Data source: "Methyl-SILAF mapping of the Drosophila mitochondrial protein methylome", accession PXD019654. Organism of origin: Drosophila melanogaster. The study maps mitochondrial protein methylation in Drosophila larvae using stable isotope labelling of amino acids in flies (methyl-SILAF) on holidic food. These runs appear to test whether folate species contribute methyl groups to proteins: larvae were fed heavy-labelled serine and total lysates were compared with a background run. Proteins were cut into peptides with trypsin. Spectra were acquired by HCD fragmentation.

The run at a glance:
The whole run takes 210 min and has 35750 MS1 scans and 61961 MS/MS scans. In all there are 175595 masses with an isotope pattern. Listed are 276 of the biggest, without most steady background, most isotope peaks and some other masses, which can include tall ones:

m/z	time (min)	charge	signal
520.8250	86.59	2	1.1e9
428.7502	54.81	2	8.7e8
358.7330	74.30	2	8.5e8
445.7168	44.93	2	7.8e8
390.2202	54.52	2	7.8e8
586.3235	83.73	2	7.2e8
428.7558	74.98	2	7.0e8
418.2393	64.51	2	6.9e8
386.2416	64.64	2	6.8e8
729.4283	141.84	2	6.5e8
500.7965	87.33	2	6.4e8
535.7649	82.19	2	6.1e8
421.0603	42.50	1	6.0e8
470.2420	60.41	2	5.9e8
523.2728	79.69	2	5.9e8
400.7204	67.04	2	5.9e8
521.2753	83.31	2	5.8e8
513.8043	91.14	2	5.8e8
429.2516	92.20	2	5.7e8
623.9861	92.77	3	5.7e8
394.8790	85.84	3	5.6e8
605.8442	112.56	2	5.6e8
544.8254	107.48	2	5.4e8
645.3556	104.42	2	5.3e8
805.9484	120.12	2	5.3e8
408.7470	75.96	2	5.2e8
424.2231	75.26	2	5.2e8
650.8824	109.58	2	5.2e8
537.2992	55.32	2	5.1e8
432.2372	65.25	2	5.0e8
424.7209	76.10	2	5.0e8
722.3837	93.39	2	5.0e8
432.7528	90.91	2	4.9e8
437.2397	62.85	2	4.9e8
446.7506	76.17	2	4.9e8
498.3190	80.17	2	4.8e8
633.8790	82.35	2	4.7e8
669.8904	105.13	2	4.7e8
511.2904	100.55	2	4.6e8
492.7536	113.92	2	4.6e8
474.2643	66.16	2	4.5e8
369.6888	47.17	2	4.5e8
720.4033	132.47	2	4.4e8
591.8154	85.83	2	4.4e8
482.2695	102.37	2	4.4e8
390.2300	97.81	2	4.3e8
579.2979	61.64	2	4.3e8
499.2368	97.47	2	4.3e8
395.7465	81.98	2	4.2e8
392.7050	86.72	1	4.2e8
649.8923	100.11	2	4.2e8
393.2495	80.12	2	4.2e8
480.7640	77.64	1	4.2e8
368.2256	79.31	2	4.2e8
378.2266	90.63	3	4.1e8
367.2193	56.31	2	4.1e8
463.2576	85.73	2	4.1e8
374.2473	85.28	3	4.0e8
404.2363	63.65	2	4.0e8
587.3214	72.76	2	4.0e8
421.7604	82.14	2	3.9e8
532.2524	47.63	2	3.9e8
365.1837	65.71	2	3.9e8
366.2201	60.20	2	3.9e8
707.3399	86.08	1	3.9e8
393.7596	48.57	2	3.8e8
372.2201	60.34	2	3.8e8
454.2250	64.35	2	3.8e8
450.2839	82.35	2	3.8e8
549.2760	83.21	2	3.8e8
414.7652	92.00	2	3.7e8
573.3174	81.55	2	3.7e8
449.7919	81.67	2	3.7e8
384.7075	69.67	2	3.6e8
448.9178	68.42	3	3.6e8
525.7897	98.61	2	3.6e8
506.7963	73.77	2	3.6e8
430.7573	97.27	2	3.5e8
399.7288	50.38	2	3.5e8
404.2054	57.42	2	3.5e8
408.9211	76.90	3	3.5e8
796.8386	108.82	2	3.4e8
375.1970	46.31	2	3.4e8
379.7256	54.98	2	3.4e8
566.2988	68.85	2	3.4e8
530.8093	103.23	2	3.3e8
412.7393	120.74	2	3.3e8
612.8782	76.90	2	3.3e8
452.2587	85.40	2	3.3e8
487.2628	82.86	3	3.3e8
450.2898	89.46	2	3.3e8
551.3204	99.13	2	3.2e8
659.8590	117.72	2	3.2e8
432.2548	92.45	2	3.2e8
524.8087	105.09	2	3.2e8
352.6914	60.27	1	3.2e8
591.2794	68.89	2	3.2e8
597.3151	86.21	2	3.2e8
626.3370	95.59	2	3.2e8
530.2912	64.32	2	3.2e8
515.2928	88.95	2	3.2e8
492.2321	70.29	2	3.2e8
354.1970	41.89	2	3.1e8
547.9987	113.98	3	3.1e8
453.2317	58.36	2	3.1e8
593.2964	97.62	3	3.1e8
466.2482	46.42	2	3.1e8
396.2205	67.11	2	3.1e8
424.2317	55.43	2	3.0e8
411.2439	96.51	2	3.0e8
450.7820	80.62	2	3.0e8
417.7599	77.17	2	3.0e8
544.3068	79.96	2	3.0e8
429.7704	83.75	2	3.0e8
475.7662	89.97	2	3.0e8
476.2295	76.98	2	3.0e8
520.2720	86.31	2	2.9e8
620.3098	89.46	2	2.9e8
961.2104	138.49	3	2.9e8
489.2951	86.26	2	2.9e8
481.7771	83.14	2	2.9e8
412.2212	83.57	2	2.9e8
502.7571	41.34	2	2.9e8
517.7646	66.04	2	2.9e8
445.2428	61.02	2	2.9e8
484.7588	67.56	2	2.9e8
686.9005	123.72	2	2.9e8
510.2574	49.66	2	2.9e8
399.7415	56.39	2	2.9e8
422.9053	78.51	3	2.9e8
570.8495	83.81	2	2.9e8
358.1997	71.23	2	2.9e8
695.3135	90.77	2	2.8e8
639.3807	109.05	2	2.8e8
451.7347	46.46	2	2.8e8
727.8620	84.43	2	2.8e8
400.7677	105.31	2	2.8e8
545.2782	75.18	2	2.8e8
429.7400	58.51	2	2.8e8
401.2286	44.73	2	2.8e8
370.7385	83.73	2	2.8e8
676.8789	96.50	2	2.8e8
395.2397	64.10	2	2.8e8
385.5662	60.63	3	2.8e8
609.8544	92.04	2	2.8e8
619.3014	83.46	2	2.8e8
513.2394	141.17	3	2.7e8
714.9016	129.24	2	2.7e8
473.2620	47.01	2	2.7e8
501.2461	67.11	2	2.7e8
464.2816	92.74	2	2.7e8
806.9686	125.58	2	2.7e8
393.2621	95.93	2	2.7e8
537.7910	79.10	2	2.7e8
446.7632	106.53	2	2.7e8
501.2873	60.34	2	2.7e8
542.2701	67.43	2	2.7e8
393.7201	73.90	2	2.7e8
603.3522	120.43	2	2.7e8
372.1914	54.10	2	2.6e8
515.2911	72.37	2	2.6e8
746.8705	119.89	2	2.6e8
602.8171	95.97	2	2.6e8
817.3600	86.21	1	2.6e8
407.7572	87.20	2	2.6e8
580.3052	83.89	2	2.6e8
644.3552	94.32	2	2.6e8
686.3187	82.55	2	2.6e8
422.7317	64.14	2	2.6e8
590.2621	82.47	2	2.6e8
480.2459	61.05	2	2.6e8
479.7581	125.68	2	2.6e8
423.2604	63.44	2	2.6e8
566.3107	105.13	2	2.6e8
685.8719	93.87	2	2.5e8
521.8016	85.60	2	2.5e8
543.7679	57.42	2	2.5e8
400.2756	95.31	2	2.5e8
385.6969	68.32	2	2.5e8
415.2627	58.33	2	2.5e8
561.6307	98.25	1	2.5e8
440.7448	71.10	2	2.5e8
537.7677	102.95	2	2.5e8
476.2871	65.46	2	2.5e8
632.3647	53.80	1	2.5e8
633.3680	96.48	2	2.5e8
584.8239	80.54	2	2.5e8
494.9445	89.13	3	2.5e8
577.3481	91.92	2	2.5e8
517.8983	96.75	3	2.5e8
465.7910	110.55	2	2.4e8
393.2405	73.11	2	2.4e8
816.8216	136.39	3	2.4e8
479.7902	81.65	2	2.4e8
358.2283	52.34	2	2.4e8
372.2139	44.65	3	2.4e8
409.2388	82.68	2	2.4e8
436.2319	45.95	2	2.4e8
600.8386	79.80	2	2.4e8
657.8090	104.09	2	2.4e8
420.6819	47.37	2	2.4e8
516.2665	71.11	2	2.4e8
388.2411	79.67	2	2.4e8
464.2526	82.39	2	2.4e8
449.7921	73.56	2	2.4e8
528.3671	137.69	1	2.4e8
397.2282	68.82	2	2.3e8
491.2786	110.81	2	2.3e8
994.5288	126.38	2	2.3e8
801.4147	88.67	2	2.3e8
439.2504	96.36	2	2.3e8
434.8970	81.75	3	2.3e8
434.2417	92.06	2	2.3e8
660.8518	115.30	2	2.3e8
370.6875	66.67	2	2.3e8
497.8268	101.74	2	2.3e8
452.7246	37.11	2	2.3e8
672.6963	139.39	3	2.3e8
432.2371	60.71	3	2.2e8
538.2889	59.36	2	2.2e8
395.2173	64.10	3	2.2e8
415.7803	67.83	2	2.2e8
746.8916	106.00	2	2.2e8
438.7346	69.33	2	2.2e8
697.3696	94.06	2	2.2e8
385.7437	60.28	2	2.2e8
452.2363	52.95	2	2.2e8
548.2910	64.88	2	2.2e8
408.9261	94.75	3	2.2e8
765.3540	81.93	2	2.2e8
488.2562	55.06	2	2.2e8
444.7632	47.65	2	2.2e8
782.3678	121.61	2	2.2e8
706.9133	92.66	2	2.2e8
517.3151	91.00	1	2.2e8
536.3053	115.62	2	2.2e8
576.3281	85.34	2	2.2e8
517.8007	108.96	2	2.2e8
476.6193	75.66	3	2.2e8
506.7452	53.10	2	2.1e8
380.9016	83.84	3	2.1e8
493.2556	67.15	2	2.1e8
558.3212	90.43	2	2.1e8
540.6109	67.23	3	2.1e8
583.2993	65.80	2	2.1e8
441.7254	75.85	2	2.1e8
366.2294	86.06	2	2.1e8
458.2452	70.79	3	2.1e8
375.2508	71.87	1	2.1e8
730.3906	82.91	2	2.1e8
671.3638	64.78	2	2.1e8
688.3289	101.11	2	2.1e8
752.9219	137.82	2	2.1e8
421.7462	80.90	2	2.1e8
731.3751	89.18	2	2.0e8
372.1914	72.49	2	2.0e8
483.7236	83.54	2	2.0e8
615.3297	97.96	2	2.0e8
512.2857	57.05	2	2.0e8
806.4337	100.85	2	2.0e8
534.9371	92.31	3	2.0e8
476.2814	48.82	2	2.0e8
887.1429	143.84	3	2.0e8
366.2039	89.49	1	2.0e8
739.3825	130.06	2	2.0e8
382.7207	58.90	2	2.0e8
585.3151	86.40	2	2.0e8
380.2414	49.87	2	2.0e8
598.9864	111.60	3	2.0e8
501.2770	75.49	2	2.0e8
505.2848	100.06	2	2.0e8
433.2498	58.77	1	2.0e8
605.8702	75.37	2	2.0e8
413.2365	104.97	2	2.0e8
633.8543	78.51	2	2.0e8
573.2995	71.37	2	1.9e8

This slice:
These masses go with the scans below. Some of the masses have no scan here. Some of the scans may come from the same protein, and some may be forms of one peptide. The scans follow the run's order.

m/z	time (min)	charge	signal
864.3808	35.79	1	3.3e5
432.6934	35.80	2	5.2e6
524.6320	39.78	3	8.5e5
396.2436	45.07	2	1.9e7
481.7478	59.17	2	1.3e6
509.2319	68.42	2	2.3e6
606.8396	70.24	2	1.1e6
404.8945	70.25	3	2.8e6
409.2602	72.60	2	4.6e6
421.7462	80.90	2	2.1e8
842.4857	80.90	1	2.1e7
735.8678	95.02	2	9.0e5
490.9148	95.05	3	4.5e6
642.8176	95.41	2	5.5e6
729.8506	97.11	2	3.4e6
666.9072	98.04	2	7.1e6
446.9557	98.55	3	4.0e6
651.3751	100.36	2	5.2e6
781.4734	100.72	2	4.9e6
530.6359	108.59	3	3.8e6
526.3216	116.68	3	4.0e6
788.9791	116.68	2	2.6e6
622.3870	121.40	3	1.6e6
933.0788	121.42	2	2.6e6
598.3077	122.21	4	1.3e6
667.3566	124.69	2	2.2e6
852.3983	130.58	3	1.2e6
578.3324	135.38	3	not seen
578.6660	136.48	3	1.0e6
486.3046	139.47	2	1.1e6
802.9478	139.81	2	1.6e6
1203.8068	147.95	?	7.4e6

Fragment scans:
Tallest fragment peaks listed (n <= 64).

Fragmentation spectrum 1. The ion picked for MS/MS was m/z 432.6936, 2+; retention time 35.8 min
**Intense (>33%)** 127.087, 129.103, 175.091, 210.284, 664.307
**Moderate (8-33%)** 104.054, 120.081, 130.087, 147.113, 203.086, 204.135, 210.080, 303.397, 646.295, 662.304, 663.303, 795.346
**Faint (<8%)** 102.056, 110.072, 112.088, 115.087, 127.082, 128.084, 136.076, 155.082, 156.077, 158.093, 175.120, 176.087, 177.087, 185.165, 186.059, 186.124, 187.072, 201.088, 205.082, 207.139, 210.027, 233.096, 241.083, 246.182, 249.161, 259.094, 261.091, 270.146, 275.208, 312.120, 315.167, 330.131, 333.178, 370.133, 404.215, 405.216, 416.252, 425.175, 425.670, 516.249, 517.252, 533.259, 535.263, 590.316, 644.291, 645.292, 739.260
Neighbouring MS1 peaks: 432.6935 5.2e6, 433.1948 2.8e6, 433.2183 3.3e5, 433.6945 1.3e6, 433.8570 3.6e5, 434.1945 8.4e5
Interpreted peaks: 147.113 = y(1), 204.135 = y(2), 333.178 = y(3), 404.215 = y(4), 533.259 = y(5), 662.304 = y(6), 203.086 = b(2), 129.103 = y(1)-H2O, 130.087 = y(1)-NH3, 186.124 = y(2)-H2O, 315.167 = y(3)-H2O, 644.291 = y(6)-H2O, 175.091 = a(2), 312.120 = int EEA-H2O, 330.131 = int EEA, 102.056 = E immonium, 104.054 = M immonium
Call: AMEEAEGK
Probability: 99%
Protein: GEO10187p1 (Dmel\CG14483, Q4QPR8)

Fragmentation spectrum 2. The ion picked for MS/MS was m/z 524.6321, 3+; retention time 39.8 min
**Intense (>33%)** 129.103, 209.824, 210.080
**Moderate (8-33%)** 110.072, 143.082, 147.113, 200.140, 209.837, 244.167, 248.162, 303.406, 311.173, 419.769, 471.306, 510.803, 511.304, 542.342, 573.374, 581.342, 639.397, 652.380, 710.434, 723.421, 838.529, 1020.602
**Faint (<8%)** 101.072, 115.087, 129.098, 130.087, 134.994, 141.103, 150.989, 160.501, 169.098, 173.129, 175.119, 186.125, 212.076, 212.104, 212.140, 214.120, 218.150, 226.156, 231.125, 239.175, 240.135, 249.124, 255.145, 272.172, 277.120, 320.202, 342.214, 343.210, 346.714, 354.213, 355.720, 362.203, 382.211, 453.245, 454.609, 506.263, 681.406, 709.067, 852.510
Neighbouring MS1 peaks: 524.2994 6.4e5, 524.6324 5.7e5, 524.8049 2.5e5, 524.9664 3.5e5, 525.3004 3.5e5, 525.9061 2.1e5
Interpreted peaks: 147.113 = y(1), 511.304 = y(4), 639.397 = y(5), 320.202 = y(5)++, 710.434 = y(6), 355.720 = y(6)++, 129.103 = y(1)-H2O, 130.087 = y(1)-NH3, 212.140 = b(2)-H2O, 101.072 = Q immonium, 110.072 = H immonium
Call: KTSASHLHAKVHQK
Probability: 70%
Protein: MIP30865p1 (fok-RC, G2J5T9), if the peptide is right

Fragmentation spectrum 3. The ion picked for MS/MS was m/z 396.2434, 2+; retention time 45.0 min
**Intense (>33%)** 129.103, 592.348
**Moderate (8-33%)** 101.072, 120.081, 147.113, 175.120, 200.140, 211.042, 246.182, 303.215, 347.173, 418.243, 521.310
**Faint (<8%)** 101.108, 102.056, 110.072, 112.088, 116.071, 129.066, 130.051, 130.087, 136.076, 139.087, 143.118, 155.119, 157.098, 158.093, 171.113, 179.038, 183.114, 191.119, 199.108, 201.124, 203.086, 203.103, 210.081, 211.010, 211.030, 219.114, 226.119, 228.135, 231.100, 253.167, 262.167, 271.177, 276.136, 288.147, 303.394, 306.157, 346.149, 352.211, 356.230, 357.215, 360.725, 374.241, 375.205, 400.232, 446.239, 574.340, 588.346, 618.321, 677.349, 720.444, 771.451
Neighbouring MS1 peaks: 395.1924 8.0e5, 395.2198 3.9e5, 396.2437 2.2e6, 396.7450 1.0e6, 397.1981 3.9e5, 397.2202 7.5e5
Interpreted peaks: 147.113 = y(1), 246.182 = y(2), 374.241 = y(3), 521.310 = y(4), 592.348 = y(5), 720.444 = y(6), 360.725 = y(6)++, 200.140 = b(2), 271.177 = b(3), 418.243 = b(4), 129.103 = y(1)-H2O, 130.087 = y(1)-NH3, 356.230 = y(3)-H2O, 357.215 = y(3)-NH3, 352.211 = y(6)-NH3++, 183.114 = b(2)-NH3, 253.167 = b(3)-H2O, 400.232 = b(4)-H2O, 347.173 = int AFQ, 375.205 = int FQV, 446.239 = int AFQV, 101.072 = Q immonium, 101.108 = K immonium, 120.081 = F immonium
Call: AKAFQVK
Probability: 99%
Protein: RH26422p (CG34330-RA, Q8SXF6)

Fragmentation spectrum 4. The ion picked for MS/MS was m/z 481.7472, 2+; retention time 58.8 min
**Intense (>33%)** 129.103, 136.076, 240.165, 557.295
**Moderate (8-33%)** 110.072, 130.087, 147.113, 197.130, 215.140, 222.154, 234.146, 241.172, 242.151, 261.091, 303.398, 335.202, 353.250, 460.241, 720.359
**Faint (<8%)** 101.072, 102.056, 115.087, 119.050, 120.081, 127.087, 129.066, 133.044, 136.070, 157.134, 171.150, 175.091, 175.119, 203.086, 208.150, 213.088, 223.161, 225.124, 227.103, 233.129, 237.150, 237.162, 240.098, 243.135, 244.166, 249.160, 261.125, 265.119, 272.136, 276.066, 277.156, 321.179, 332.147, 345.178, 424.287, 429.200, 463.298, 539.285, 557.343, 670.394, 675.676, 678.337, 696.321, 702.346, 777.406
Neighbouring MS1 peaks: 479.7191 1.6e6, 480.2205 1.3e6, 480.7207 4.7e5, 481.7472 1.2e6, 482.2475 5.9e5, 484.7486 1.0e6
Interpreted peaks: 147.113 = y(1), 234.146 = y(2), 460.241 = y(4), 557.295 = y(5), 720.359 = y(6), 243.135 = b(2), 129.103 = y(1)-H2O, 130.087 = y(1)-NH3, 345.178 = y(3)-H2O, 539.285 = y(5)-H2O, 702.346 = y(6)-H2O, 225.124 = b(2)-H2O, 102.056 = a(1), 215.140 = a(2), 227.103 = int PE, 233.129 = int YP-CO, 249.160 = int LY-CO, 261.125 = int YP, 277.156 = int LY, 136.076 = Y immonium
Call: ELYPPESK
Probability: 98%
Protein: GEO10187p1 (Dmel\CG14483, Q4QPR8)

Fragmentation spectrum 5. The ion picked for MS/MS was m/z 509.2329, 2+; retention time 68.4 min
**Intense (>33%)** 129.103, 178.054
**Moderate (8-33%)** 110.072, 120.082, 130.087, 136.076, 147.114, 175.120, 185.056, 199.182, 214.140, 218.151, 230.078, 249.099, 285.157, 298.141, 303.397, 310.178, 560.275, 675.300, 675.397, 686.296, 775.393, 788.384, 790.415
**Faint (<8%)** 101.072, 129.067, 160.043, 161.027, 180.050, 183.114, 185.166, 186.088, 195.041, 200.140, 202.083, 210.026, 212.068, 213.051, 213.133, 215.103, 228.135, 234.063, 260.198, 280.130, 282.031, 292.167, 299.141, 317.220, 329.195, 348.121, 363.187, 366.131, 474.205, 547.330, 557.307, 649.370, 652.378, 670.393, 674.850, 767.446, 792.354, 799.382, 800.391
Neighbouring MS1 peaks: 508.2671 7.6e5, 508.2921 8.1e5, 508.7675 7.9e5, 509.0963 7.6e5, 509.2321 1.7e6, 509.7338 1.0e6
Interpreted peaks: 147.114 = y(1), 310.178 = y(2), 560.275 = y(4), 675.300 = y(5), 788.384 = y(6), 230.078 = b(2), 129.103 = y(1)-H2O, 130.087 = y(1)-NH3, 292.167 = y(2)-H2O, 212.068 = b(2)-H2O, 213.051 = b(2)-NH3, 202.083 = a(2), 348.121 = int DSY-H2O, 366.131 = int DSY, 136.076 = Y immonium
Call: DNIDSYYK
Probability: 99%
Protein: RE70135p1 (CG8607-RA, G2J633)

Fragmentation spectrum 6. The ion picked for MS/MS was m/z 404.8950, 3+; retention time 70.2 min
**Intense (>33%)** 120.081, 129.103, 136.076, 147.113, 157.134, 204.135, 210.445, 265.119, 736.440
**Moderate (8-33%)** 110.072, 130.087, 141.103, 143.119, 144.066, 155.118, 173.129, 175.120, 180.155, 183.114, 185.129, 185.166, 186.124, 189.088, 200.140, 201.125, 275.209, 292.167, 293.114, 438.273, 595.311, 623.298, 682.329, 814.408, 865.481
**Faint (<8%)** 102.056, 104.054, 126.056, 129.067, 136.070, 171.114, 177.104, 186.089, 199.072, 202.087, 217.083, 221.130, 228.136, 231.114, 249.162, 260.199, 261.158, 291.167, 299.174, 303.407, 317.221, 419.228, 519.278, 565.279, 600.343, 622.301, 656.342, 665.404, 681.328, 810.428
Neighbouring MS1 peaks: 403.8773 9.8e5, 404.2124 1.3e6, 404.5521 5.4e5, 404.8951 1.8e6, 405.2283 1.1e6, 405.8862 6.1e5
Interpreted peaks: 147.113 = y(1), 275.209 = y(2), 438.273 = y(3), 665.404 = y(5), 736.440 = y(6), 865.481 = y(7), 185.129 = b(2), 129.103 = y(1)-H2O, 130.087 = y(1)-NH3, 157.134 = a(2), 299.174 = int ANL, 102.056 = E immonium, 136.076 = Y immonium
Call: AIYEANLYKK
Probability: 99%
Protein: RE70135p1 (CG8607-RA, G2J633)

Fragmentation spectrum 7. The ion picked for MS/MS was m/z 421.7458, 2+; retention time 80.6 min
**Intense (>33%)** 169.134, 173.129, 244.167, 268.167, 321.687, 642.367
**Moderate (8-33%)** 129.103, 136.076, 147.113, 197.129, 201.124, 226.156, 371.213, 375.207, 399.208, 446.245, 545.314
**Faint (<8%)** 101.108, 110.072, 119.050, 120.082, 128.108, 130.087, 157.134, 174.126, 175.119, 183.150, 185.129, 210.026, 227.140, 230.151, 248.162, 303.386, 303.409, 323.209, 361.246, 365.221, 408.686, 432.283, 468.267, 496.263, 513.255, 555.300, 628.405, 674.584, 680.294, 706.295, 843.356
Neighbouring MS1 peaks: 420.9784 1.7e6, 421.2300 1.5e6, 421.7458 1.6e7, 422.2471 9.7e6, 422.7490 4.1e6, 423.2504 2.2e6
Interpreted peaks: 147.113 = y(1), 244.167 = y(2), 375.207 = y(3), 446.245 = y(4), 545.314 = y(5), 642.367 = y(6), 321.687 = y(6)++, 201.124 = b(2), 129.103 = y(1)-H2O, 130.087 = y(1)-NH3, 226.156 = y(2)-H2O, 227.140 = y(2)-NH3, 173.129 = a(2), 169.134 = int PV-CO, 197.129 = int PV, 268.167 = int PVA, 399.208 = int PVAM, 496.263 = int PVAMP, 101.108 = K immonium
Call: SLPVAMPK
Probability: 99%
Protein: RH26422p (CG34330-RA, Q8SXF6)

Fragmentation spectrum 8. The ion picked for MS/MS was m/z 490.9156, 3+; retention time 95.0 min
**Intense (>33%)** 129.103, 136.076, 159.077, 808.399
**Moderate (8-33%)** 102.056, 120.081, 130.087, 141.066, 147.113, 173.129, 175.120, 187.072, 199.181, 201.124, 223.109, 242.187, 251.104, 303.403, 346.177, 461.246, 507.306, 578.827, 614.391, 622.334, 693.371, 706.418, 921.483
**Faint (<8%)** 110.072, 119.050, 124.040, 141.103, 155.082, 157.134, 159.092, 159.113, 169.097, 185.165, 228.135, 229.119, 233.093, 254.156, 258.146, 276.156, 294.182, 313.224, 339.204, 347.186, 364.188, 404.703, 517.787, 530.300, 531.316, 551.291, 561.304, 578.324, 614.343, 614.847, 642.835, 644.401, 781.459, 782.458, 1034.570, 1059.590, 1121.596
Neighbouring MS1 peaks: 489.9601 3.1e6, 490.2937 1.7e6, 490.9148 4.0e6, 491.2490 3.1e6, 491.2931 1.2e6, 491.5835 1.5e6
Interpreted peaks: 175.120 = y(1), 507.306 = y(4), 254.156 = y(4)++, 622.334 = y(5), 693.371 = y(6), 347.186 = y(6)++, 808.399 = y(7), 404.703 = y(7)++, 921.483 = y(8), 461.246 = y(8)++, 1034.570 = y(9), 517.787 = y(9)++, 1121.596 = y(10), 561.304 = y(10)++, 642.835 = y(11)++, 187.072 = b(2), 159.077 = a(2), 173.129 = int SL-CO, 201.124 = int SL, 223.109 = int YS-CO, 229.119 = int ID, 233.093 = int YS-H2O, 251.104 = int YS, 346.177 = int YSL-H2O, 364.188 = int YSL, 102.056 = E immonium, 120.081 = F immonium, 136.076 = Y immonium
Call: GEYSLIDADGFKR
Probability: 99%
Protein: Ccp84Ae (Ccp84Ae, O97062)

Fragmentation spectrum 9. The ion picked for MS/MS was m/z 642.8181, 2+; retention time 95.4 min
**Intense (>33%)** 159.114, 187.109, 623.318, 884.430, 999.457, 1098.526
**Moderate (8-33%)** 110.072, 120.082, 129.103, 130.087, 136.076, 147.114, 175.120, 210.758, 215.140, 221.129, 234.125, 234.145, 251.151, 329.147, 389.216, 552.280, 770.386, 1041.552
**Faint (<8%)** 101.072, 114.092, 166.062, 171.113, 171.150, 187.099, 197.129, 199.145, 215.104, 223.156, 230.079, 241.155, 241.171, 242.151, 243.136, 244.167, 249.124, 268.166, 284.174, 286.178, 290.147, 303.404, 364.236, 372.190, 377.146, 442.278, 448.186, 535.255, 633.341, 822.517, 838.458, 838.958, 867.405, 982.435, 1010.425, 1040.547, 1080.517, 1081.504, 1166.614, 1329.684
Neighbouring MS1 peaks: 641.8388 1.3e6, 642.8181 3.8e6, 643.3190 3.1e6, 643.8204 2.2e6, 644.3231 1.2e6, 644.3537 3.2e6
Interpreted peaks: 175.120 = y(1), 290.147 = y(2), 389.216 = y(3), 552.280 = y(4), 623.318 = y(5), 770.386 = y(6), 884.430 = y(7), 999.457 = y(8), 1098.526 = y(9), 187.109 = b(2), 286.178 = b(3), 372.190 = y(3)-NH3, 535.255 = y(4)-NH3, 867.405 = y(7)-NH3, 982.435 = y(8)-NH3, 1080.517 = y(9)-H2O, 1081.504 = y(9)-NH3, 268.166 = b(3)-H2O, 159.114 = a(2), 171.150 = int VV-CO, 199.145 = int VV, 215.104 = int VD, 230.079 = int DN, 329.147 = int VDN, 377.146 = int DNF, 448.186 = int DNFA, 120.082 = F immonium, 136.076 = Y immonium
Call: SVVDNFAYVDR
Probability: 99%
Protein: RH26422p (CG34330-RA, Q8SXF6)

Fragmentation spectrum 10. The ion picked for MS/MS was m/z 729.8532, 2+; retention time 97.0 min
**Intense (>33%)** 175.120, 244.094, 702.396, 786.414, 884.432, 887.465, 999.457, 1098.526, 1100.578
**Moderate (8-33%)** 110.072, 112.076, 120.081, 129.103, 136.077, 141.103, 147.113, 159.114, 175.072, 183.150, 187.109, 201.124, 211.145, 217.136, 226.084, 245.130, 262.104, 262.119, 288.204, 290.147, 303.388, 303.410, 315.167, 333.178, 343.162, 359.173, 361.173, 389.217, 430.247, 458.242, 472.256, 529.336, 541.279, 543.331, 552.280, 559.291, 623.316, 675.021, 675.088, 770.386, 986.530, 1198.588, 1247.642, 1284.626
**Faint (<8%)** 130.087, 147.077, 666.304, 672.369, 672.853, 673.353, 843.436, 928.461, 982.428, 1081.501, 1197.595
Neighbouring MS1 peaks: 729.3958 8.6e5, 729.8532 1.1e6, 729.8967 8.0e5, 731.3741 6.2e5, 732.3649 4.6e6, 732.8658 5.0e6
Relative to scan 9, this peptide measures about 174.07 Da heavier. The peaks in common include scan 9's y(2), y(3), y(4), y(5), y(6), y(7), y(8) and y(9). Moved by the same mass: scan 9's b(2) to 361.173 (b(4) here).
Interpreted peaks: 175.120 = y(1), 290.147 = y(2), 389.217 = y(3), 552.280 = y(4), 623.316 = y(5), 770.386 = y(6), 884.432 = y(7), 999.457 = y(8), 1098.526 = y(9), 1197.595 = y(10), 1284.626 = y(11), 175.072 = b(2), 262.104 = b(3), 361.173 = b(4), 982.428 = y(8)-NH3, 1081.501 = y(9)-NH3, 244.094 = b(3)-H2O, 343.162 = b(4)-H2O, 147.077 = a(2), 333.178 = a(4), 159.114 = int SV-CO, 187.109 = int SV, 262.119 = int NF, 120.081 = F immonium, 136.077 = Y immonium, 1198.588 = y(10) isotope
Call: SSSVVDNFAYVDR
Probability: 99%
Protein: RH26422p (CG34330-RA, Q8SXF6)

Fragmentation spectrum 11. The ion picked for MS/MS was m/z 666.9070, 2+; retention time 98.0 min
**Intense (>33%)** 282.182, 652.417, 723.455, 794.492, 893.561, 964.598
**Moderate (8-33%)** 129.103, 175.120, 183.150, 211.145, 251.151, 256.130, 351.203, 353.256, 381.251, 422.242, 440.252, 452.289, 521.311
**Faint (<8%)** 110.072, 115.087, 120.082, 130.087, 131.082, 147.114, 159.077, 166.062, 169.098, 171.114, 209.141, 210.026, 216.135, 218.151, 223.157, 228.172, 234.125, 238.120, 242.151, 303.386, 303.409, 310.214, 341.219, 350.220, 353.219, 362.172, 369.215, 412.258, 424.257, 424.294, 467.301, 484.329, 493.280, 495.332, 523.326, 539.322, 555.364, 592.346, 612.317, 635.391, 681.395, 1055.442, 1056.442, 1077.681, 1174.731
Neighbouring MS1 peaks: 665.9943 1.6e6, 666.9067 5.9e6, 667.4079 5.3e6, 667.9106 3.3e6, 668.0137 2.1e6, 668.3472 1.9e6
Interpreted peaks: 175.120 = y(1), 484.329 = y(4), 555.364 = y(5), 652.417 = y(6), 723.455 = y(7), 794.492 = y(8), 893.561 = y(9), 964.598 = y(10), 1077.681 = y(11), 1174.731 = y(12), 159.077 = b(2), 256.130 = b(3), 369.215 = b(4), 440.252 = b(5), 539.322 = b(6), 681.395 = b(8), 467.301 = y(4)-NH3, 635.391 = y(6)-NH3, 238.120 = b(3)-H2O, 351.203 = b(4)-H2O, 422.242 = b(5)-H2O, 521.311 = b(6)-H2O, 592.346 = b(7)-H2O, 131.082 = a(2), 341.219 = a(4), 412.258 = a(5), 169.098 = int AP, 171.114 = int AV, 183.150 = int PL-CO, 211.145 = int PL, 242.151 = int AVA, 282.182 = int APL, 310.214 = int PVL, 353.219 = int APLA, 381.251 = int PLAV, 452.289 = int PLAVA, 523.326 = int PLAVAA
Call: SAPLAVAAPAPVLR
Probability: 99%
Protein: Ccp84Ae (Ccp84Ae, O97062)

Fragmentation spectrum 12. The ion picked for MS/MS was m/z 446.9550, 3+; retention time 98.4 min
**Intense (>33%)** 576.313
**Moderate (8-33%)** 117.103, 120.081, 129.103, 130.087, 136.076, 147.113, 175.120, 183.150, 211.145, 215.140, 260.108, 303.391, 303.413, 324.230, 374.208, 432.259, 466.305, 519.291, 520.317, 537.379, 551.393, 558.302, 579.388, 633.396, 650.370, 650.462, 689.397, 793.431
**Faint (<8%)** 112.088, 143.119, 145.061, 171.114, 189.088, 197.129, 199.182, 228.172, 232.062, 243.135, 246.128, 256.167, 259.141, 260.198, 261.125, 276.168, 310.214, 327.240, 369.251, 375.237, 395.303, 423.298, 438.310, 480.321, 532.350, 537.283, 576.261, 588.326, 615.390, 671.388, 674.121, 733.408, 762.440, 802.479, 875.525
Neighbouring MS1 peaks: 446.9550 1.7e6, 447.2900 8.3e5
Interpreted peaks: 175.120 = y(1), 276.168 = y(2), 375.237 = y(3), 432.259 = y(4), 519.291 = y(5), 576.313 = y(6), 689.397 = y(7), 802.479 = y(8), 228.172 = b(2), 327.240 = b(3), 537.379 = b(5), 650.462 = b(6), 532.350 = b(11)++, 259.141 = y(2)-NH3, 558.302 = y(6)-H2O, 671.388 = y(7)-H2O, 211.145 = b(2)-NH3, 310.214 = b(3)-NH3, 143.119 = int IG-CO, 145.061 = int GS, 171.114 = int IG, 197.129 = int VP, 324.230 = int PLI, 423.298 = int VPLI, 438.310 = int KVPL, 112.088 = R-NH3 immonium
Call: VKVPLIIGSGVTR
Probability: 99%
Protein: RE70135p1 (CG8607-RA, G2J633)

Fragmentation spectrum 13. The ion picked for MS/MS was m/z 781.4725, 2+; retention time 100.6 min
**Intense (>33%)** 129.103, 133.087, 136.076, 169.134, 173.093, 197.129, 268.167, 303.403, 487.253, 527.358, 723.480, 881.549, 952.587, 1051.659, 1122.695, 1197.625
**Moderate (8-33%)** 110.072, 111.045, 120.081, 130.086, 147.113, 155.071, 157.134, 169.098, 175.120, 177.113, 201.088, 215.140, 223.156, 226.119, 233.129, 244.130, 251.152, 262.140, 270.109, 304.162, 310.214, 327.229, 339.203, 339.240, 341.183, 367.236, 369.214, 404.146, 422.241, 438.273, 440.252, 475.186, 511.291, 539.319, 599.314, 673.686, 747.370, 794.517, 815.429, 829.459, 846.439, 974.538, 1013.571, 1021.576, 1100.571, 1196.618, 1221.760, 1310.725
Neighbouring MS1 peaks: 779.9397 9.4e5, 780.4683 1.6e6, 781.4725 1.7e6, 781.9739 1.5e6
Interpreted peaks: 147.113 = y(1), 527.358 = y(5), 723.480 = y(7), 794.517 = y(8), 881.549 = y(9), 952.587 = y(10), 1051.659 = y(11), 1122.695 = y(12), 1221.760 = y(13), 173.093 = b(2), 244.130 = b(3), 341.183 = b(4), 440.252 = b(5), 511.291 = b(6), 129.103 = y(1)-H2O, 130.086 = y(1)-NH3, 226.119 = b(3)-H2O, 422.241 = b(5)-H2O, 268.167 = int APV, 310.214 = int PVL, 339.203 = int AAPV, 367.236 = int PVAV, 438.273 = int PVAVA
Call: TAAPVAVASAPVPVLAK
Probability: 99%
Protein: Ccp84Ae (Ccp84Ae, O97062)

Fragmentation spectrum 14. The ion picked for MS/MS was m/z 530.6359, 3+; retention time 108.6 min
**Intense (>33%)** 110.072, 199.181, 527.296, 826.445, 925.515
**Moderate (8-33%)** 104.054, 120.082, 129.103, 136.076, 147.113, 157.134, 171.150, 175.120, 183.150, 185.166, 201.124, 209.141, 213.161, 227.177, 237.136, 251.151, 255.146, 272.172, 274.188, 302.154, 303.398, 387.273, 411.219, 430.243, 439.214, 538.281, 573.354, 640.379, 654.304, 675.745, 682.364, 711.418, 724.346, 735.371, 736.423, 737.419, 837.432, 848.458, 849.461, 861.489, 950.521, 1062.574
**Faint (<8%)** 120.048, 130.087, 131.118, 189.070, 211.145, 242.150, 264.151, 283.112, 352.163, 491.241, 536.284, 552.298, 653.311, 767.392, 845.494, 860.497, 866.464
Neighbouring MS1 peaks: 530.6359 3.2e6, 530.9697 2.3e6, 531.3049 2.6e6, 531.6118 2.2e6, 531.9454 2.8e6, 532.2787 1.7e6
Interpreted peaks: 175.120 = y(1), 272.172 = y(2), 430.243 = y(4), 527.296 = y(5), 264.151 = y(5)++, 640.379 = y(6), 711.418 = y(7), 826.445 = y(8), 925.515 = y(9), 1062.574 = y(10), 682.364 = y(13)++, 227.177 = b(2), 950.521 = b(9), 255.146 = y(2)-NH3, 199.181 = a(2), 183.150 = int LP-CO, 189.070 = int GM, 209.141 = int HV-CO, 211.145 = int LP, 237.136 = int HV, 251.151 = int IH, 302.154 = int IGM, 352.163 = int HVD, 439.214 = int GMIH, 104.054 = M immonium, 110.072 = H immonium
Call: IIGMIHVDALPGTPR
Probability: 99%
Protein: RE70135p1 (CG8607-RA, G2J633)

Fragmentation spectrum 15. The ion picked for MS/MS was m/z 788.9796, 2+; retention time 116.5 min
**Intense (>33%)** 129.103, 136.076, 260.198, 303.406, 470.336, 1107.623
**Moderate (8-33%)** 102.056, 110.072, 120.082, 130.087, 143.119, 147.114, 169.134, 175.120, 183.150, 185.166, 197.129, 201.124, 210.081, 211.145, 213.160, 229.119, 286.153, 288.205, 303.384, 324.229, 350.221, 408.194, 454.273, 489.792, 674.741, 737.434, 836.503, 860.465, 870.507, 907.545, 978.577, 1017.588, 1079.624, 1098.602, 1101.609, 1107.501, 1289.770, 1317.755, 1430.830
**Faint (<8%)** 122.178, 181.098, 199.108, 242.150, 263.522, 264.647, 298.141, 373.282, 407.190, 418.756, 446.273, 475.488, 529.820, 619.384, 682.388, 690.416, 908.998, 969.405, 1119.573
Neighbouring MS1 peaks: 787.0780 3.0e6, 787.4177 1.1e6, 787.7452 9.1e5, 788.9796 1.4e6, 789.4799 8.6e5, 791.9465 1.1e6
Interpreted peaks: 147.114 = y(1), 260.198 = y(2), 373.282 = y(3), 470.336 = y(4), 286.153 = b(2), 737.434 = b(7), 836.503 = b(8), 418.756 = b(8)++, 907.545 = b(9), 454.273 = b(9)++, 978.577 = b(10), 489.792 = b(10)++, 1107.623 = b(11), 1317.755 = b(13), 129.103 = y(1)-H2O, 130.087 = y(1)-NH3, 1079.624 = a(11), 1289.770 = a(13), 242.150 = int AAV, 298.141 = int AEP, 324.229 = int PLL, 102.056 = E immonium
Call: REPLAAVVAAEPLLK
Probability: 99%
Protein: Ccp84Ae (Ccp84Ae, O97062)

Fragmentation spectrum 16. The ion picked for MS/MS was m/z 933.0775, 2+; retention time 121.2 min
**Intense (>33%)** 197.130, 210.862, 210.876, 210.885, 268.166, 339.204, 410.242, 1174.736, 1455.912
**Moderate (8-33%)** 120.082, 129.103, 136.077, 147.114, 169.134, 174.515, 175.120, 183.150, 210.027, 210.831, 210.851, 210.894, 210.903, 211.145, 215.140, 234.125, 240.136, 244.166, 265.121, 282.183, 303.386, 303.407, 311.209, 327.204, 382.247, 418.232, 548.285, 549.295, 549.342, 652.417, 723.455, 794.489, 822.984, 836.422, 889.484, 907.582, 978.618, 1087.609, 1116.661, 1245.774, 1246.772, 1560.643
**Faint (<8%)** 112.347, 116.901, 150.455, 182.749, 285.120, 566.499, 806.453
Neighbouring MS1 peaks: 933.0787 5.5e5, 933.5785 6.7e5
Interpreted peaks: 175.120 = y(1), 652.417 = y(6), 723.455 = y(7), 794.489 = y(8), 907.582 = y(9), 978.618 = y(10), 1174.736 = y(12), 1245.774 = y(13), 1455.912 = y(15), 240.136 = b(3), 339.204 = b(4), 410.242 = b(5), 311.209 = a(4), 382.247 = a(5), 268.166 = int APV, 282.183 = int API, 327.204 = int ALAA, 549.342 = int PVAPIA, 1246.772 = y(13) isotope
Call: AAPVAPIAPVALAAPAPIVR
Probability: 99%
Protein: Ccp84Ae (Ccp84Ae, O97062)

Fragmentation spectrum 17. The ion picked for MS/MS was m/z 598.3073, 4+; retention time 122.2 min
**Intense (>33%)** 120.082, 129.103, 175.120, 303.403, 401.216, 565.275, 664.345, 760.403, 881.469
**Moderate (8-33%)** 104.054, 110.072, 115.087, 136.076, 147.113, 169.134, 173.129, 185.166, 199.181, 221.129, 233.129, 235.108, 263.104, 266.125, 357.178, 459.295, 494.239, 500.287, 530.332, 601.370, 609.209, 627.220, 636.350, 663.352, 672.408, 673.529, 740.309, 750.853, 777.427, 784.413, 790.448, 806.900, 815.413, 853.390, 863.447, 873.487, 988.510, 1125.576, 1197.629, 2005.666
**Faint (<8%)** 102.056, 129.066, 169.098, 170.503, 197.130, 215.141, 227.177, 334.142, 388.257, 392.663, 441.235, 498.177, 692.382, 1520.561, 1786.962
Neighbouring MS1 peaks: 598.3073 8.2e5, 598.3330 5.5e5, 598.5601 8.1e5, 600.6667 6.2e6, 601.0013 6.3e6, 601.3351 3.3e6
Interpreted peaks: 175.120 = y(1), 401.216 = y(3), 500.287 = y(4), 663.352 = y(5), 760.403 = y(6), 873.487 = y(7), 988.510 = y(8), 1125.576 = y(9), 806.900 = y(13)++, 863.447 = y(14)++, 266.125 = b(2), 494.239 = b(4), 565.275 = b(5), 664.345 = b(6), 777.427 = b(7), 815.413 = b(14)++, 636.350 = a(6), 169.134 = int VP-CO, 197.130 = int VP, 199.181 = int LI-CO, 227.177 = int LI, 357.178 = int QLD, 498.177 = int NMHD, 102.056 = E immonium, 104.054 = M immonium, 110.072 = H immonium, 136.076 = Y immonium
Call: HQLDAVLIENMHDIPYVPER isolated at M+1
Probability: 99%
Protein: RE70135p1 (CG8607-RA, G2J633)

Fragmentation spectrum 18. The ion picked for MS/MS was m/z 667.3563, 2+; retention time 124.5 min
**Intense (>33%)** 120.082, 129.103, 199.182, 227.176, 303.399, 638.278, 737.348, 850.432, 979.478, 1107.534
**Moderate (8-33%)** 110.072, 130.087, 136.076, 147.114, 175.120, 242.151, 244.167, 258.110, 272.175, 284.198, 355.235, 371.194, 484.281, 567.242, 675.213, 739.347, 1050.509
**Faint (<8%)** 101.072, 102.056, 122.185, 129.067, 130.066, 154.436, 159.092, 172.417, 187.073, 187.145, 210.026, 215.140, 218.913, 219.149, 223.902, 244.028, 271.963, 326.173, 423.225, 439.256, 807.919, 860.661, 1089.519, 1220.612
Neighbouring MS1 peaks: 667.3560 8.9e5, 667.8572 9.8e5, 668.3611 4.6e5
Interpreted peaks: 175.120 = y(1), 567.242 = y(4), 638.278 = y(5), 737.348 = y(6), 850.432 = y(7), 979.478 = y(8), 1050.509 = y(9), 1107.534 = y(10), 1220.612 = y(11), 227.176 = b(2), 284.198 = b(3), 355.235 = b(4), 484.281 = b(5), 1089.519 = y(10)-H2O, 199.182 = a(2), 101.072 = int GA-CO, 129.067 = int GA, 242.151 = int LGA, 258.110 = int GAE, 371.194 = int LGAE, 102.056 = E immonium
Call: LLGAEIVAC[+57.0215]MTR
Probability: 99%
Protein: RE70135p1 (CG8607-RA, G2J633)

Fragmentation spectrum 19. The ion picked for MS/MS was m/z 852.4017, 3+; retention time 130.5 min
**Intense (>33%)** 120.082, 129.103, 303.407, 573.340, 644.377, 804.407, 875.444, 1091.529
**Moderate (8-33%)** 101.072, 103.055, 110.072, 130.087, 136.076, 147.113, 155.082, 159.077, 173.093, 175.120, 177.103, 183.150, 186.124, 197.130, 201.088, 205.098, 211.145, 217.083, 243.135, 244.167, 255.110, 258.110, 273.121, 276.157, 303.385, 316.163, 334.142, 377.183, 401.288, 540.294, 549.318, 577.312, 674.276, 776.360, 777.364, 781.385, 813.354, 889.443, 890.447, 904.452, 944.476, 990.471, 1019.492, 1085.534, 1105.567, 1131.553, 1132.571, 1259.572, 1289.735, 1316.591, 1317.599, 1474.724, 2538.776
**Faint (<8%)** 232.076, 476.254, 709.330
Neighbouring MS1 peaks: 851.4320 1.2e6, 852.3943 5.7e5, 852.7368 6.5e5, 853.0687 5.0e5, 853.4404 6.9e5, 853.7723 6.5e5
Interpreted peaks: 175.120 = y(1), 401.288 = y(3), 573.340 = y(5), 644.377 = y(6), 804.407 = y(7), 875.444 = y(8), 990.471 = y(9), 1091.529 = y(10), 201.088 = b(2), 258.110 = b(3), 944.476 = b(9), 1259.572 = b(12), 1316.591 = b(13), 173.093 = a(2), 177.103 = int GF-CO, 205.098 = int GF, 217.083 = int TD, 232.076 = int AC[+57.0215], 334.142 = int EGF, 110.072 = H immonium, 120.082 = F immonium, 1317.599 = b(13) isotope
Call: AEGFVFGHVADEGFTDAC[+57.0215]AGDLLR isolated at M+1
Probability: 99%
Protein: RE70135p1 (CG8607-RA, G2J633)

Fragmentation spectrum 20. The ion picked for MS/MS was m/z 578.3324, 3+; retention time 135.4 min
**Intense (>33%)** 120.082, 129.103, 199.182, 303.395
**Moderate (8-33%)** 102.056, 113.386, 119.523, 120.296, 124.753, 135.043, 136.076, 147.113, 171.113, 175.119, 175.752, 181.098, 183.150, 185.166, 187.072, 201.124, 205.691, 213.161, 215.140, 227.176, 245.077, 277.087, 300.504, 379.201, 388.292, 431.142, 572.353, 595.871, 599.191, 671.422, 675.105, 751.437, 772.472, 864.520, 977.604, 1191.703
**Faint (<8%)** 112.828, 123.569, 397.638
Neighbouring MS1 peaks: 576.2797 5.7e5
Interpreted peaks: 147.113 = y(1), 388.292 = y(3), 751.437 = y(6), 864.520 = y(7), 977.604 = y(8), 1191.703 = y(10), 227.176 = b(2), 129.103 = y(1)-H2O, 199.182 = a(2), 431.142 = int DAED, 102.056 = E immonium, 120.082 = F immonium
Call: LIDAEDVLIFTDLKK
Probability: 99%
Protein: RE70135p1 (CG8607-RA, G2J633)

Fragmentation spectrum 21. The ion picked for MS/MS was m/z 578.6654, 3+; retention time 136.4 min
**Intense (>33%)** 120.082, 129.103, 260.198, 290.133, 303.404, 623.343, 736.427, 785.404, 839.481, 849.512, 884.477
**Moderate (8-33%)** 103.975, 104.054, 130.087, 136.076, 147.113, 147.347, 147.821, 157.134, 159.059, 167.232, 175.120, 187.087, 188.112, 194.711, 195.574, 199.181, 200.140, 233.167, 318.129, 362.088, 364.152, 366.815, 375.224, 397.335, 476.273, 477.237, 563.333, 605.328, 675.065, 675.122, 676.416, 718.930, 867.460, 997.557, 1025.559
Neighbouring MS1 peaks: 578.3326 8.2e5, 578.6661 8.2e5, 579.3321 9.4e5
Interpreted peaks: 147.113 = y(1), 260.198 = y(2), 375.224 = y(3), 476.273 = y(4), 623.343 = y(5), 736.427 = y(6), 849.512 = y(7), 785.404 = b(7), 884.477 = b(8), 997.557 = b(9), 129.103 = y(1)-H2O, 130.087 = y(1)-NH3, 605.328 = y(5)-H2O, 364.152 = int FTD, 477.237 = int IFTD, 120.082 = F immonium
Call: KLIDAEDVLIFTDLK isolated at M+1
Probability: 99%
Protein: RE70135p1 (CG8607-RA, G2J633)

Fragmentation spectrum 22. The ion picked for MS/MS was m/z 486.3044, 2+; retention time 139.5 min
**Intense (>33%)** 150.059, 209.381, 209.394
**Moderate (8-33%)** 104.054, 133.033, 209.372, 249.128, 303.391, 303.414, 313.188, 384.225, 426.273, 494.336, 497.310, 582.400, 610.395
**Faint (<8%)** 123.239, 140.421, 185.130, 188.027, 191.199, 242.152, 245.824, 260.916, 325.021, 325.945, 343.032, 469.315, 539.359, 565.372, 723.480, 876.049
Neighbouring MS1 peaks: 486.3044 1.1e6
Interpreted peaks: 150.059 = y(1), 249.128 = y(2), 185.130 = b(2), 426.273 = b(5), 497.310 = b(6), 610.395 = b(7), 723.480 = b(8), 469.315 = a(6), 582.400 = a(7), 242.152 = int IAG, 313.188 = int AIAG, 104.054 = M immonium
Call: IAIAGALLVM
Probability: 99%
Protein: RH26422p (CG34330-RA, Q8SXF6)

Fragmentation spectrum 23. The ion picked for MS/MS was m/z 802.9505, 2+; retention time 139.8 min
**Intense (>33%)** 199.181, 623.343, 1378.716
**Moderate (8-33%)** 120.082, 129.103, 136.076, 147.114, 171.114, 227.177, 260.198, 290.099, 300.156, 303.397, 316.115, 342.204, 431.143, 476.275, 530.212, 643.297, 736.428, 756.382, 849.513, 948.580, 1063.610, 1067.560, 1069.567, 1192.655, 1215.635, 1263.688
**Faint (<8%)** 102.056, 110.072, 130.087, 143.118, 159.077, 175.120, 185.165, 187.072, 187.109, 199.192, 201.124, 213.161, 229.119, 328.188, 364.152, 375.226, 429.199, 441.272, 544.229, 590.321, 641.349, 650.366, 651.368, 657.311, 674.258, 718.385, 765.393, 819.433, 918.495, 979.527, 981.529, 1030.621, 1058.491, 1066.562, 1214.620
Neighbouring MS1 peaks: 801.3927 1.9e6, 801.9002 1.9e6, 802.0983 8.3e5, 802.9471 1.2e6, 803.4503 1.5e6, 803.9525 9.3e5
Against scan 20, the neutral mass is about 128.09 Da lighter. The peaks in common include scan 20's b(2) and y(1). Moved by the same mass: scan 20's y(3) to 260.198 (y(2) here), y(6) to 623.343 (y(5) here), y(7) to 736.428 (y(6) here), y(8) to 849.513 (y(7) here), y(10) to 1063.610 (y(9) here).
Interpreted peaks: 147.114 = y(1), 260.198 = y(2), 375.226 = y(3), 476.275 = y(4), 623.343 = y(5), 736.428 = y(6), 849.513 = y(7), 948.580 = y(8), 1063.610 = y(9), 1192.655 = y(10), 1263.688 = y(11), 1378.716 = y(12), 227.177 = b(2), 342.204 = b(3), 657.311 = b(6), 756.382 = b(7), 129.103 = y(1)-H2O, 130.087 = y(1)-NH3, 199.181 = a(2), 159.077 = int DA-CO, 185.165 = int VL-CO, 187.072 = int DA, 201.124 = int ID-CO, 213.161 = int VL, 229.119 = int ID, 300.156 = int IDA, 316.115 = int DAE, 328.188 = int DVL, 364.152 = int FTD, 429.199 = int IDAE, 431.143 = int DAED, 441.272 = int DVLI, 102.056 = E immonium, 120.082 = F immonium
Call: LIDAEDVLIFTDLK
Probability: 99%
Protein: RE70135p1 (CG8607-RA, G2J633)

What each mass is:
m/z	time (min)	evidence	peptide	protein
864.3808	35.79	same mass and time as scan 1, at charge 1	AMEEAEGK	GEO10187p1 (Q4QPR8)
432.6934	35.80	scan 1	AMEEAEGK	GEO10187p1 (Q4QPR8)
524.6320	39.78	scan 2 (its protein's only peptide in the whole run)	KTSASHLHAKVHQK (uncertain)	fok-RC, if the peptide is right (rests on one peptide)
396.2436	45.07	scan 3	AKAFQVK	RH26422p (Q8SXF6)
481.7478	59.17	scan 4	ELYPPESK	GEO10187p1 (Q4QPR8)
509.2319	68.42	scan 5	DNIDSYYK	RE70135p1 (G2J633)
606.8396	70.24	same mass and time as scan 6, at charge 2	AIYEANLYKK	RE70135p1 (G2J633)
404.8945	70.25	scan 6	AIYEANLYKK	RE70135p1 (G2J633)
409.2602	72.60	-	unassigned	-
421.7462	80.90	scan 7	SLPVAMPK	RH26422p (Q8SXF6)
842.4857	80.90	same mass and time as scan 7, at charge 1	SLPVAMPK	RH26422p (Q8SXF6)
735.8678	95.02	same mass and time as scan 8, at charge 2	GEYSLIDADGFKR	Ccp84Ae
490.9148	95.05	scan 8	GEYSLIDADGFKR	Ccp84Ae
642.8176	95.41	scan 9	SVVDNFAYVDR	RH26422p (Q8SXF6)
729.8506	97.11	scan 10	SSSVVDNFAYVDR	RH26422p (Q8SXF6)
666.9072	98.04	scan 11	SAPLAVAAPAPVLR	Ccp84Ae
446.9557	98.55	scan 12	VKVPLIIGSGVTR	RE70135p1 (G2J633)
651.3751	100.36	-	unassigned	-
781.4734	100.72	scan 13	TAAPVAVASAPVPVLAK	Ccp84Ae
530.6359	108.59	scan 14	IIGMIHVDALPGTPR	RE70135p1 (G2J633)
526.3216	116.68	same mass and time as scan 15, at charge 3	REPLAAVVAAEPLLK	Ccp84Ae
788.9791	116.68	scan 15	REPLAAVVAAEPLLK	Ccp84Ae
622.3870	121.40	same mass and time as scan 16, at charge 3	AAPVAPIAPVALAAPAPIVR	Ccp84Ae
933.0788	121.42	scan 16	AAPVAPIAPVALAAPAPIVR	Ccp84Ae
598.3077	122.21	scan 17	HQLDAVLIENMHDIPYVPER isolated at M+1	RE70135p1 (G2J633)
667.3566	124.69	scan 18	LLGAEIVAC[+57.0215]MTR	RE70135p1 (G2J633)
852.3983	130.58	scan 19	AEGFVFGHVADEGFTDAC[+57.0215]AGDLLR isolated at M+1	RE70135p1 (G2J633)
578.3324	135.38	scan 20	LIDAEDVLIFTDLKK	RE70135p1 (G2J633)
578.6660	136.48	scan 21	KLIDAEDVLIFTDLK isolated at M+1	RE70135p1 (G2J633)
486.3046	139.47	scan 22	IAIAGALLVM	RH26422p (Q8SXF6)
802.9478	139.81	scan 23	LIDAEDVLIFTDLK	RE70135p1 (G2J633)
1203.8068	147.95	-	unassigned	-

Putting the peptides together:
- Scans 1 and 4: 2 peptides of GEO10187p1 (Dmel\CG14483, Q4QPR8). These scans cover residues 41-48 and 72-79 of its 82 residues.
- Scans 3, 7, 9, 10 and 22: 5 peptides of RH26422p (CG34330-RA, Q8SXF6). These scans cover residues 47-56 and 61-88 of its 90 residues.
- Scans 5, 6, 12, 14, 17, 18, 19, 20, 21 and 23: 10 peptides of RE70135p1 (CG8607-RA, G2J633). These scans cover residues 23-37, 49-90, 131-154, 157-172 and 223-243 of its 283 residues.
- Scans 8, 11, 13, 15 and 16: 5 peptides of Ccp84Ae (Ccp84Ae, O97062). These scans cover residues 22-38, 79-91, 109-123, 131-150 and 175-188 of its 208 residues.